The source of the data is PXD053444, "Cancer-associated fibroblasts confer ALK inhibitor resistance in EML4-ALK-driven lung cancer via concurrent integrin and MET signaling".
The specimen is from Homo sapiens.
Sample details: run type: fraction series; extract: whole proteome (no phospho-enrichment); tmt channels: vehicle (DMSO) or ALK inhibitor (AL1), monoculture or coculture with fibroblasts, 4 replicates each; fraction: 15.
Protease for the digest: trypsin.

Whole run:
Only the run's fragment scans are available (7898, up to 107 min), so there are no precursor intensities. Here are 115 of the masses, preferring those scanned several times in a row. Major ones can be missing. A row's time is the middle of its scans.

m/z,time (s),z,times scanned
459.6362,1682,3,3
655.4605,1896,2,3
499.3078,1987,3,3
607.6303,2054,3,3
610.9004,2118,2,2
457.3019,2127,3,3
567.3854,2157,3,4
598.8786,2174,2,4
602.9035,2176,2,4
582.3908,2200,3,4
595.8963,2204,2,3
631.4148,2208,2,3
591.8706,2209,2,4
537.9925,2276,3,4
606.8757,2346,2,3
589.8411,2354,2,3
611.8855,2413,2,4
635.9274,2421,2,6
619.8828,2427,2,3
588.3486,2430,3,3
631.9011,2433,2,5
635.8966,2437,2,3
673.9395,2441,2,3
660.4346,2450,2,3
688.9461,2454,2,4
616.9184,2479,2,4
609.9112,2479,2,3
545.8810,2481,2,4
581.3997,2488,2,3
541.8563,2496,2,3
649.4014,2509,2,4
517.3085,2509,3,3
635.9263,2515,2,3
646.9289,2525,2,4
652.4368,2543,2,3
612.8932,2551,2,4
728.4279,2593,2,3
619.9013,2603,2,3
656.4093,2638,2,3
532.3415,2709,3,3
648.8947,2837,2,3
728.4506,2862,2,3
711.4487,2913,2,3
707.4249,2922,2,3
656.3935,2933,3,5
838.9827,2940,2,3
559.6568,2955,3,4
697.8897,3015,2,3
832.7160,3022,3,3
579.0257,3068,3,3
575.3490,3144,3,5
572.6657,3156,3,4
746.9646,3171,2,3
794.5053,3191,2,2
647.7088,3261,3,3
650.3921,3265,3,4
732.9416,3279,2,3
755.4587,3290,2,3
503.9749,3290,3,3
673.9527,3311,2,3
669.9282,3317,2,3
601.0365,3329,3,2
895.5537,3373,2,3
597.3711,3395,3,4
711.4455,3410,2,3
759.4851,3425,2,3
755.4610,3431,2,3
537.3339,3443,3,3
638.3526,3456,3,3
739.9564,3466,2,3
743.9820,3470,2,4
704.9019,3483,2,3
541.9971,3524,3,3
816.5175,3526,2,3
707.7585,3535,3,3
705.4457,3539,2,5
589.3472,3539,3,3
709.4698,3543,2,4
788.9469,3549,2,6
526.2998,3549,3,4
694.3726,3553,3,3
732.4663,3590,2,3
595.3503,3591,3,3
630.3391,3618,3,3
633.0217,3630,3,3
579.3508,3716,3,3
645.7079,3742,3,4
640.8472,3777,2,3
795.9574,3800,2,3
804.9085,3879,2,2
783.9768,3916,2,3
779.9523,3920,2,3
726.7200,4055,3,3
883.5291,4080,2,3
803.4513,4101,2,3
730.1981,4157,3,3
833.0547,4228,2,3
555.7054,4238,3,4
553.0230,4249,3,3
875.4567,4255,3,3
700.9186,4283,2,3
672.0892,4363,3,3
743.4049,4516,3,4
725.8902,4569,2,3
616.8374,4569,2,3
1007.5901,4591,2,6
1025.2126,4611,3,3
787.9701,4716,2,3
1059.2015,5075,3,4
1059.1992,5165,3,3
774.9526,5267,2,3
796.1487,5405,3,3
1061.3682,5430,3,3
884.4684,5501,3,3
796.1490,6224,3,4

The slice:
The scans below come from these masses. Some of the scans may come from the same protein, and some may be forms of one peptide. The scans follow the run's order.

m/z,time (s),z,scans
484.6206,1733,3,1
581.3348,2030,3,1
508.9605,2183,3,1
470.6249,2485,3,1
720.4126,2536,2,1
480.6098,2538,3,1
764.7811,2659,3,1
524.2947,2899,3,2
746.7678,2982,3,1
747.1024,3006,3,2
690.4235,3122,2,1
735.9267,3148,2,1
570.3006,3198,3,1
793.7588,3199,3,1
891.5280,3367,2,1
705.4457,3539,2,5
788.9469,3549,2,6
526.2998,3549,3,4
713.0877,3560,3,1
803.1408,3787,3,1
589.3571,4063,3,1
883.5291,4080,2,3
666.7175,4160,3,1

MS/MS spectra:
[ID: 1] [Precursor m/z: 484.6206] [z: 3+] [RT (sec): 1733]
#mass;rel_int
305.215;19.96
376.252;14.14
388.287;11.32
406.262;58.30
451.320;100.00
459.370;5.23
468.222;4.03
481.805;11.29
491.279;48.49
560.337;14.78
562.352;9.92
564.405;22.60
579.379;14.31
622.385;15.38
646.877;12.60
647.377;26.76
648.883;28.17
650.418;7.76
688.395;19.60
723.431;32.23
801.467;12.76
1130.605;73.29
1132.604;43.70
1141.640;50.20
Candidate: (tmtpro)-TPGQNAQK(tmtpro), high, 95%
Protein: Eukaryotic translation initiation factor 4 gamma 2 (EIF4G2, P78344)
Fragment ions:
ion	m/z
tag ion	305.215
b1	406.262
y1	451.320
int(PGQNA)	468.222
b3	560.337
y2-NH3	562.352
y2	579.379
y3	650.418
b4	688.395

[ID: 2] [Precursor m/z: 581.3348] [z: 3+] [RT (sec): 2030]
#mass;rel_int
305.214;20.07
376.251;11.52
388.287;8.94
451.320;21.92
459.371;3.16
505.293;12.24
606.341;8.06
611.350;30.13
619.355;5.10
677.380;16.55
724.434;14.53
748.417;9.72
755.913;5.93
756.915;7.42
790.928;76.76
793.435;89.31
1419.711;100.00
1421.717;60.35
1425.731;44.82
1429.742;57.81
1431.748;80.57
Candidate: (tmtpro)-AETAANRIC(cam)K(tmtpro), very high, 99%
Protein: Alpha-actinin-4 (ACTN4, O43707) (or a close relative)
Fragment ions:
ion	m/z
tag ion	305.214
b1	376.251
y1	451.320
b2	505.293
b3	606.341
y2	611.350
y8(2+)	619.355
b4	677.380
y3	724.434
b5	748.417

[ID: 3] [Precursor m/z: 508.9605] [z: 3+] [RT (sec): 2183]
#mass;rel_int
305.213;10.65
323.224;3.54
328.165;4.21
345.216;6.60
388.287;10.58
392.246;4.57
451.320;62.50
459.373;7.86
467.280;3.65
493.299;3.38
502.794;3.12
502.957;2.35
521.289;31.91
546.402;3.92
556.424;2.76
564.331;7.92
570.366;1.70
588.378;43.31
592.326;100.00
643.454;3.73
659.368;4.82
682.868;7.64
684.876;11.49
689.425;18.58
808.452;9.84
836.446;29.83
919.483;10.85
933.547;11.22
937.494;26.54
Candidate: (tmtpro)-SEAPFTHK(tmtpro), very high, 99%
Protein: Nexilin (NEXN, Q0ZGT2)
Fragment ions:
ion	m/z
tag ion	305.213
y3(2+)	345.216
b1	392.246
y1	451.320
y5(2+)	467.280
y6(2+)	502.794
parent-H2O(3+)	502.957
b2	521.289
a3	564.331
y2-H2O	570.366
y2	588.378
b3	592.326
y3	689.425
a5	808.452
b5	836.446
b6-H2O	919.483
y5	933.547
b6	937.494

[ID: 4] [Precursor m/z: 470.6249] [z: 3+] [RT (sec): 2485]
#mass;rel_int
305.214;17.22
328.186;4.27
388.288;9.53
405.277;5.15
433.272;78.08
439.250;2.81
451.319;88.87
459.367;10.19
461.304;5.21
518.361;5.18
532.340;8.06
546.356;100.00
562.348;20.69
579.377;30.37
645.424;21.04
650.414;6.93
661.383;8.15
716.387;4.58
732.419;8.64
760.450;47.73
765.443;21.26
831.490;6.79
Candidate: (tmtpro)-QLVDAQK(tmtpro), very high, 99%
Protein: Ankycorbin (RAI14, Q9P0K7)
Fragment ions:
ion	m/z
tag ion	305.214
int(LVD)	328.186
a1	405.277
b1	433.272
y1	451.319
a2	518.361
b2	546.356
y2-NH3	562.348
y2	579.377
b3	645.424
y3	650.414
b4	760.450
y4	765.443
b5	831.490

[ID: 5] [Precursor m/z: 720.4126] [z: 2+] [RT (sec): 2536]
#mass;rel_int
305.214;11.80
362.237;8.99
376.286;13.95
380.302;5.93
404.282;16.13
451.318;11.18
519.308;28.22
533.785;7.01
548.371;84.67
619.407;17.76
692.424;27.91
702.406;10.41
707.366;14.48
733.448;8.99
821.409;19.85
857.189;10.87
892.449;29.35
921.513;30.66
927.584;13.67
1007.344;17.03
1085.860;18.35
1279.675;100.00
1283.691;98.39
Candidate: (tmtpro)-VDGMNAPK(tmtpro), very high, 99%
Protein: Eukaryotic translation initiation factor 4B (EIF4B, P23588)
Fragment ions:
ion	m/z
tag ion	305.214
a1	376.286
b1	404.282
y1	451.318
b2	519.308
y2	548.371
y3	619.407
b4	707.366
y4	733.448
b5	821.409
b6	892.449
y6	921.513

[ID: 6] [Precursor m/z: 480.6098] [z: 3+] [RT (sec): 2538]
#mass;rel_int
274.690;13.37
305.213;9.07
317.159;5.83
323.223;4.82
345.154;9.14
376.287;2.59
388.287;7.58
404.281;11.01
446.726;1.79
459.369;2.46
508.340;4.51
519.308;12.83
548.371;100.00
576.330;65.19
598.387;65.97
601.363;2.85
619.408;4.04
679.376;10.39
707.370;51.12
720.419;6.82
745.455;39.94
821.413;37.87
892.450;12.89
Same neutral mass as scan 5, in a different charge state and at about the same time. Recurring here: scan 5's b1, b2, b4, b5, b6, y2 and y3.
Candidate: (tmtpro)-VDGMNAPK(tmtpro), very high, 99%
Protein: Eukaryotic translation initiation factor 4B (EIF4B, P23588)
Fragment ions:
ion	m/z
y2(2+)	274.690
tag ion	305.213
a1	376.287
b1	404.281
b2	519.308
y2	548.371
b3	576.330
y3	619.408
a4	679.376
b4	707.370
b5	821.413
b6	892.450

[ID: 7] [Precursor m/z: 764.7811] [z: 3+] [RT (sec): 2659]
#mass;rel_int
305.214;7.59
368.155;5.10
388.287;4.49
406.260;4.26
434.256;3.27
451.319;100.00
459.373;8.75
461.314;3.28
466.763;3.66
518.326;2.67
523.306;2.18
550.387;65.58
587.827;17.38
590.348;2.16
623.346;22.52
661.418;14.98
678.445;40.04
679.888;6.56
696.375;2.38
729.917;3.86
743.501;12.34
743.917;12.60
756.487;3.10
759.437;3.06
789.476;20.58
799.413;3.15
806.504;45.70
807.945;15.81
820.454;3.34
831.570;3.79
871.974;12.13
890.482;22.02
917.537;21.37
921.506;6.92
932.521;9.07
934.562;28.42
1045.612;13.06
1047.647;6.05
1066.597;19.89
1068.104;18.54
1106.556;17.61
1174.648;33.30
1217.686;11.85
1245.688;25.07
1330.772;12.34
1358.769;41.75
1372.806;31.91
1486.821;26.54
Candidate: (tmtpro)-RQSQQLEALQQQVK(tmtpro), very high, 99%
Protein: Ankycorbin (RAI14, Q9P0K7)
Fragment ions:
ion	m/z
tag ion	305.214
y1	451.319
b1	461.314
b5(2+)	466.763
b6(2+)	523.306
y2	550.387
b7(2+)	587.827
b8(2+)	623.346
y3-NH3	661.418
y3	678.445
b9(2+)	679.888
b10(2+)	743.917
y4-NH3	789.476
y4	806.504
b11(2+)	807.945
b12(2+)	871.974
y5-NH3	917.537
b13(2+)	921.506
b5	932.521
y5	934.562
b6	1045.612
y6	1047.647
b7	1174.648
a8	1217.686
b8	1245.688
a9	1330.772
b9	1358.769
b10	1486.821

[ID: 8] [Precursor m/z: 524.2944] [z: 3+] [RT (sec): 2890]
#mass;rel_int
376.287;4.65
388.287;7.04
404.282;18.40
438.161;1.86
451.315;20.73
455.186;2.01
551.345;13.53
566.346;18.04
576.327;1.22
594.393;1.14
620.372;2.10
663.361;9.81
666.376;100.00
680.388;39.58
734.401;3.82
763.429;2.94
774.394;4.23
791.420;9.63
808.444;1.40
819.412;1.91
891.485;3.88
Candidate: (tmtpro)-VFDPQNDK(tmtpro), very high, 99%
Protein: Actin-related protein 2/3 complex subunit 3 (ARPC3, O15145)
Fragment ions:
ion	m/z
a1	376.287
b1	404.282
y1	451.315
int(DPQN)	455.186
b2	551.345
y2	566.346
y3-NH3	663.361
b3	666.376
y3	680.388
b4	763.429
y4-NH3	791.420
y4	808.444
b5	891.485

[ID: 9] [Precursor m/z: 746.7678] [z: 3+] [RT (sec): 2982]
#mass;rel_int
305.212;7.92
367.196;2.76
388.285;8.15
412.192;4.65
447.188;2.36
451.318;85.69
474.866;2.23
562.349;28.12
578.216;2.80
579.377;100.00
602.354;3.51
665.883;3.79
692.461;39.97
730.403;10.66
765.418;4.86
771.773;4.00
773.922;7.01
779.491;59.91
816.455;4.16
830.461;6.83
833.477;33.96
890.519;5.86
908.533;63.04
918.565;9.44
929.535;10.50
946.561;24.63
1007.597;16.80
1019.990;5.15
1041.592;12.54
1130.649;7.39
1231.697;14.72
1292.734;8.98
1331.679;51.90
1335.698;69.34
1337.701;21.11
Candidate: (tmtpro)-RSVGELPSTVESLQK(tmtpro), very high, 99%
Protein: Cytoskeleton-associated protein 4 (CKAP4, Q07065)
Fragment ions:
ion	m/z
tag ion	305.212
y1	451.318
y2-NH3	562.349
y2	579.377
b10(2+)	665.883
y3	692.461
b11(2+)	730.403
b12(2+)	773.922
y4	779.491
b5-NH3	816.455
b13(2+)	830.461
b5	833.477
y5-H2O	890.519
y5	908.533
a6	918.565
b6-NH3	929.535
b6	946.561
y6	1007.597
b8	1130.649
b9	1231.697
y9	1292.734

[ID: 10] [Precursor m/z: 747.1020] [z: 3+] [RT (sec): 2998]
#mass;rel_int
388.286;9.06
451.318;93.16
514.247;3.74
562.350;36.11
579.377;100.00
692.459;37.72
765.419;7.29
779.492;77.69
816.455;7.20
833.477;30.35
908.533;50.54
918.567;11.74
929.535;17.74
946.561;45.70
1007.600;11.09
Candidate: (tmtpro)-RSVGELPSTVESLQK(tmtpro) isolated at M+1, very high, 99%
Protein: Cytoskeleton-associated protein 4 (CKAP4, Q07065)
Fragment ions:
ion	m/z
y1	451.318
int(PSTVE)	514.247
y2-NH3	562.350
y2	579.377
y3	692.459
y4	779.492
b5-NH3	816.455
b5	833.477
y5	908.533
a6	918.567
b6-NH3	929.535
b6	946.561
y6	1007.600

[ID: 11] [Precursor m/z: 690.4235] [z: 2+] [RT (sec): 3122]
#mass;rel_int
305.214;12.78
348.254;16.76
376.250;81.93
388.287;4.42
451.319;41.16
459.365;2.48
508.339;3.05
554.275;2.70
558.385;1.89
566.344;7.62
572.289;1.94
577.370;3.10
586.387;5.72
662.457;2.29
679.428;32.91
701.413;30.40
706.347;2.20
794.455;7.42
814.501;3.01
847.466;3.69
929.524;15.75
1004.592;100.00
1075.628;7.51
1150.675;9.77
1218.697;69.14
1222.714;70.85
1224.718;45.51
Candidate: (tmtpro)-APLDLDK(tmtpro), very high, 98%
Protein: Serine/threonine-protein phosphatase 6 catalytic subunit (PPP6C, O00743)
Fragment ions:
ion	m/z
tag ion	305.214
a1	348.254
b1	376.250
y1	451.319
y2	566.344
b3	586.387
y3	679.428
b4	701.413
y4	794.455
b5	814.501
b6	929.524
y6	1004.592

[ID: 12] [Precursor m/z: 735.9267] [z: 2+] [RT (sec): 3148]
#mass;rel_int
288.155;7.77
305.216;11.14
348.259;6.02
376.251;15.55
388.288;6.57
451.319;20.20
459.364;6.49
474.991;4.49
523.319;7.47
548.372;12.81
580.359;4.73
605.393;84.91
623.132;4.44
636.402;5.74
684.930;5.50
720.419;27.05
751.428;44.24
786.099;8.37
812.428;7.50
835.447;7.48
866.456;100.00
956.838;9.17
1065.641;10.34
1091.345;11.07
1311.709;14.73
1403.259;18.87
Candidate: (tmtpro)-AFLDN(deam)GPK(tmtpro), very high, 99%
Protein: Eukaryotic translation initiation factor 4 gamma 2 (EIF4G2, P78344)
Fragment ions:
ion	m/z
tag ion	305.216
a1	348.259
b1	376.251
y1	451.319
b2	523.319
y2	548.372
y3	605.393
b3	636.402
y4	720.419
b4	751.428
y5	835.447
b5	866.456

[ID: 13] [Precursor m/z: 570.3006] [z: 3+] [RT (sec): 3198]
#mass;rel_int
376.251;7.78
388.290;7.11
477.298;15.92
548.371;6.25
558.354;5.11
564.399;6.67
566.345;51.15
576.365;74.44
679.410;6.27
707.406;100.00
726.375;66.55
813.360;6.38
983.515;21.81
Candidate: (tmtpro)-ATVMFEC(cam)DK(tmtpro), very high, 99%
Protein: Membrane cofactor protein (CD46, P15529)
Fragment ions:
ion	m/z
b1	376.251
b2	477.298
a3	548.371
b3-H2O	558.354
y2	566.345
b3	576.365
a4	679.410
b4	707.406
y3	726.375
b6	983.515

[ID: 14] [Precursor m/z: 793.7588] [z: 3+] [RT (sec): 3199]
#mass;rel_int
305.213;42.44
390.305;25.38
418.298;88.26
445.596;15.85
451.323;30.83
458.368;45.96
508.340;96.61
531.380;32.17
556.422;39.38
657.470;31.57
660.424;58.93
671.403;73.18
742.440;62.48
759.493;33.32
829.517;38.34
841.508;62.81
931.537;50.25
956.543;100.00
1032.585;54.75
Candidate: (tmtpro)-LIERC(cam)GFQDDVAYGK(tmtpro), very high, 99%
Protein: Unconventional myosin-Id (MYO1D, O94832)
Fragment ions:
ion	m/z
tag ion	305.213
a1	390.305
b1	418.298
y1	451.323
y2	508.340
b2	531.380
b3	660.424
y3	671.403
y4	742.440
y5	841.508
y6	956.543

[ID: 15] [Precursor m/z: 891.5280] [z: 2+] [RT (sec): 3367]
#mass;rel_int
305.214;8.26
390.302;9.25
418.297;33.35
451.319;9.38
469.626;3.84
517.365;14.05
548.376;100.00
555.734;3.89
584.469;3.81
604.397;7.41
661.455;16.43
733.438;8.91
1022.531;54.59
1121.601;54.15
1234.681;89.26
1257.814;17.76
Candidate: (tmtpro)-LVSESSDVLPK(tmtpro), very high, 99%
Protein: Keratin, type II cytoskeletal 8 (KRT8, P05787) (or a close relative)
Fragment ions:
ion	m/z
tag ion	305.214
a1	390.302
b1	418.297
y1	451.319
b2	517.365
y2	548.376
b3	604.397
y3	661.455
b4	733.438
b7	1022.531
b8	1121.601
b9	1234.681

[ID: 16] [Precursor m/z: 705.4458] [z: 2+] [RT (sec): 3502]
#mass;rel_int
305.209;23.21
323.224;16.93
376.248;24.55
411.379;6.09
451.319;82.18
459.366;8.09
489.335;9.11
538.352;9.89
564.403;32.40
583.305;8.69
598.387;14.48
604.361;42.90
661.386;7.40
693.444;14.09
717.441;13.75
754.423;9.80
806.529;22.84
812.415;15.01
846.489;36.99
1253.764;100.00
Candidate: (tmtpro)-AIDLEIK(tmtpro), very high, 99%
Protein: Nexilin (NEXN, Q0ZGT2)
Fragment ions:
ion	m/z
b1	376.248
y1	451.319
b2	489.335
y2	564.403
b3	604.361
y3	693.444
b4	717.441
y4	806.529
b5	846.489

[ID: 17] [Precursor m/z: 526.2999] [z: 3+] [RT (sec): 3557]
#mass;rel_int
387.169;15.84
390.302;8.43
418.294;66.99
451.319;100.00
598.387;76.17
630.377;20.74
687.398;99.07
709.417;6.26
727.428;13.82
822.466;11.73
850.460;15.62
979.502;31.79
Candidate: (tmtpro)-LPDGYEFK(tmtpro), very high, 99%
Protein: Galectin-1 (LGALS1, P09382)
Fragment ions:
ion	m/z
a1	390.302
b1	418.294
y1	451.319
y2	598.387
b3	630.377
b4	687.398
y3-H2O	709.417
y3	727.428
a5	822.466
b5	850.460
b6	979.502

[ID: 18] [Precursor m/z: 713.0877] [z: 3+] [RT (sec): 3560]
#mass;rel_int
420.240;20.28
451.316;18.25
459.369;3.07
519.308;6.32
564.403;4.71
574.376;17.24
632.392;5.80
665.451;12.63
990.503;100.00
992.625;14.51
Candidate: (tmtpro)-DVLNEDVRNLTLK(tmtpro), very high, 99%
Protein: Rho-associated protein kinase 2 (ROCK2, O75116)
Fragment ions:
ion	m/z
b1	420.240
y1	451.316
b2	519.308
y2	564.403
y7(2+)	574.376
b3	632.392
y3	665.451
b6	990.503

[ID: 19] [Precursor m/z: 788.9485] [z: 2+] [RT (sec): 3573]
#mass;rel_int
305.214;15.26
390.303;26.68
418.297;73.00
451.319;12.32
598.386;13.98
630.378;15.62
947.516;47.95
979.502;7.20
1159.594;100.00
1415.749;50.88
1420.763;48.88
Same neutral mass as scan 17, at another charge and at about the same time. Shared peaks include that scan's b1, b3, b6, y1 and y2.
Candidate: (tmtpro)-LPDGYEFK(tmtpro), very high, 99%
Protein: Galectin-1 (LGALS1, P09382)
Fragment ions:
ion	m/z
tag ion	305.214
a1	390.303
b1	418.297
y1	451.319
y2	598.386
b3	630.378
y5	947.516
b6	979.502
y7	1159.594

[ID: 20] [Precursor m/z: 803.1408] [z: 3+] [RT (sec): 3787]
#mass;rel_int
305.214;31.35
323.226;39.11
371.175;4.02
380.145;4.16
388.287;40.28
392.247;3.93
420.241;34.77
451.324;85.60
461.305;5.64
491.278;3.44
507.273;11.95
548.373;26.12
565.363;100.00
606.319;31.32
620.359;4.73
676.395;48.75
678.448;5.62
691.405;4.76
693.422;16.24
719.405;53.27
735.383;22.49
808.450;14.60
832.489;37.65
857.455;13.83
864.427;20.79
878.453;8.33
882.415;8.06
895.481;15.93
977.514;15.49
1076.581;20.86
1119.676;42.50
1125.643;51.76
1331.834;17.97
Candidate: (tmtpro)-SDIDEIVLVGGSTRIPK(tmtpro), very high, 99%
Protein: Endoplasmic reticulum chaperone BiP (HSPA5, P11021)
Fragment ions:
ion	m/z
tag ion	305.214
b1	392.247
y1	451.324
b2	507.273
y2	548.373
b3	620.359
b4	735.383
b5	864.427
b6	977.514
b7	1076.581
y8	1119.676
y10	1331.834

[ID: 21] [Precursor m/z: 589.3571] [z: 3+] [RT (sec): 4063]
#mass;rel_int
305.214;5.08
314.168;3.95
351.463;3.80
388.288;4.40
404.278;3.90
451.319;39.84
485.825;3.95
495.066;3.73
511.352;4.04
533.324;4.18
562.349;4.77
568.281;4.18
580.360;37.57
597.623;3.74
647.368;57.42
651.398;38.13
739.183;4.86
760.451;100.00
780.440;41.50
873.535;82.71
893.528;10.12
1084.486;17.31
Candidate: (tmtpro)-VENLLLEAEK(tmtpro), very high, 99%
Protein: Rho-associated protein kinase 2 (ROCK2, O75116)
Fragment ions:
ion	m/z
tag ion	305.214
int(LEA)	314.168
b1	404.278
y1	451.319
b2	533.324
y2-H2O	562.349
y2	580.360
b3	647.368
y3	651.398
b4	760.451
y4	780.440
b5	873.535
y5	893.528

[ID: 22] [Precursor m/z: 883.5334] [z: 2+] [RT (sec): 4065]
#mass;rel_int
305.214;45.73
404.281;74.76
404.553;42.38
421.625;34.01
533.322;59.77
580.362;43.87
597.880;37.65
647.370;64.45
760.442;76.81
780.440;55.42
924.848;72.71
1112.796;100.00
Same neutral mass as scan 21, at another charge and at about the same time. The peaks in common include that scan's b1, b2, b3, b4, y2 and y4.
Candidate: (tmtpro)-VENLLLEAEK(tmtpro), very high, 99%
Protein: Rho-associated protein kinase 2 (ROCK2, O75116)
Fragment ions:
ion	m/z
tag ion	305.214
b1	404.281
b2	533.322
y2	580.362
b3	647.370
b4	760.442
y4	780.440

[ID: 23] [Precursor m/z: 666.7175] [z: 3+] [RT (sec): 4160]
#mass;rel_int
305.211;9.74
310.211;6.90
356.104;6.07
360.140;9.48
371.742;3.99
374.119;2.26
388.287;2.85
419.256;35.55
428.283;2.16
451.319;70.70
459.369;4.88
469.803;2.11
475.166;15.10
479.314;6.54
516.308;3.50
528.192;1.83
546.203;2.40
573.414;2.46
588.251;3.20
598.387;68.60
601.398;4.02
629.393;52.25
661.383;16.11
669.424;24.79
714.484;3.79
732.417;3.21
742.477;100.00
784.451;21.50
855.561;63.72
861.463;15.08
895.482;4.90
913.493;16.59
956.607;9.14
Candidate: (tmtpro)-NPLLITEEDAFK(tmtpro), very high, 99%
Protein: Switch-associated protein 70 (SWAP70, Q9UH65)
Fragment ions:
ion	m/z
int(TEE)	360.140
int(EED)	374.119
b1	419.256
y1	451.319
int(TEED)	475.166
b2	516.308
y2	598.387
a3	601.398
b3	629.393
y3	669.424
a4	714.484
b4	742.477
y4	784.451
b5	855.561
y5-H2O	895.482
y5	913.493
b6	956.607

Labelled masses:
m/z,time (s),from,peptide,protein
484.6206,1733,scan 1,(tmtpro)-TPGQNAQK(tmtpro),EIF4G2
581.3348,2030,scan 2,(tmtpro)-AETAANRIC(cam)K(tmtpro),ACTN4 (or a close relative)
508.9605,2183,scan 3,(tmtpro)-SEAPFTHK(tmtpro),NEXN
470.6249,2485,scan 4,(tmtpro)-QLVDAQK(tmtpro),RAI14
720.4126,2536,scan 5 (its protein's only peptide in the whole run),(tmtpro)-VDGMNAPK(tmtpro),EIF4B (rests on one peptide)
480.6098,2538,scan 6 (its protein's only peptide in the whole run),(tmtpro)-VDGMNAPK(tmtpro),EIF4B (rests on one peptide)
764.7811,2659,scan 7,(tmtpro)-RQSQQLEALQQQVK(tmtpro),RAI14
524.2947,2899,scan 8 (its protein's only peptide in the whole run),(tmtpro)-VFDPQNDK(tmtpro),ARPC3 (rests on one peptide)
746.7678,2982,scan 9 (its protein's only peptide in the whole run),(tmtpro)-RSVGELPSTVESLQK(tmtpro),CKAP4 (rests on one peptide)
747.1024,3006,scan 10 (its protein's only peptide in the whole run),(tmtpro)-RSVGELPSTVESLQK(tmtpro) isolated at M+1,CKAP4 (rests on one peptide)
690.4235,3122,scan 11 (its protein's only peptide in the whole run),(tmtpro)-APLDLDK(tmtpro),PPP6C (rests on one peptide)
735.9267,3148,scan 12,(tmtpro)-AFLDN(deam)GPK(tmtpro),EIF4G2
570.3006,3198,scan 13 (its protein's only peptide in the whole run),(tmtpro)-ATVMFEC(cam)DK(tmtpro),CD46 (rests on one peptide)
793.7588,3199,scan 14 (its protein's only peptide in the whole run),(tmtpro)-LIERC(cam)GFQDDVAYGK(tmtpro),MYO1D (rests on one peptide)
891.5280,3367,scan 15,(tmtpro)-LVSESSDVLPK(tmtpro),KRT8 (or a close relative)
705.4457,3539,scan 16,(tmtpro)-AIDLEIK(tmtpro),NEXN
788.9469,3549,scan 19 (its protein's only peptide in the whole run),(tmtpro)-LPDGYEFK(tmtpro),LGALS1 (rests on one peptide)
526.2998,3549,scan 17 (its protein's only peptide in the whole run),(tmtpro)-LPDGYEFK(tmtpro),LGALS1 (rests on one peptide)
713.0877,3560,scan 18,(tmtpro)-DVLNEDVRNLTLK(tmtpro),ROCK2
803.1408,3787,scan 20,(tmtpro)-SDIDEIVLVGGSTRIPK(tmtpro),HSPA5
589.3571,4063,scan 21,(tmtpro)-VENLLLEAEK(tmtpro),ROCK2
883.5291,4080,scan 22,(tmtpro)-VENLLLEAEK(tmtpro),ROCK2
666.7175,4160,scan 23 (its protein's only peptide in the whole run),(tmtpro)-NPLLITEEDAFK(tmtpro),SWAP70 (rests on one peptide)

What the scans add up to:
- Scans 1 and 12: 2 peptides of Eukaryotic translation initiation factor 4 gamma 2 (EIF4G2, P78344). These scans cover residues 42-49 and 314-321 of its 907 residues.
- Scans 3 and 16: 2 peptides of Nexilin (NEXN, Q0ZGT2). These scans cover residues 476-482 and 503-510 of its 675 residues.
- Scans 4 and 7: 2 peptides of Ankycorbin (RAI14, Q9P0K7). These scans cover residues 718-724 and 913-926 of its 980 residues.
- Scans 18, 21 and 22: 2 peptides of Rho-associated protein kinase 2 (ROCK2, O75116). These scans cover residues 750-759 and 783-795 of its 1388 residues.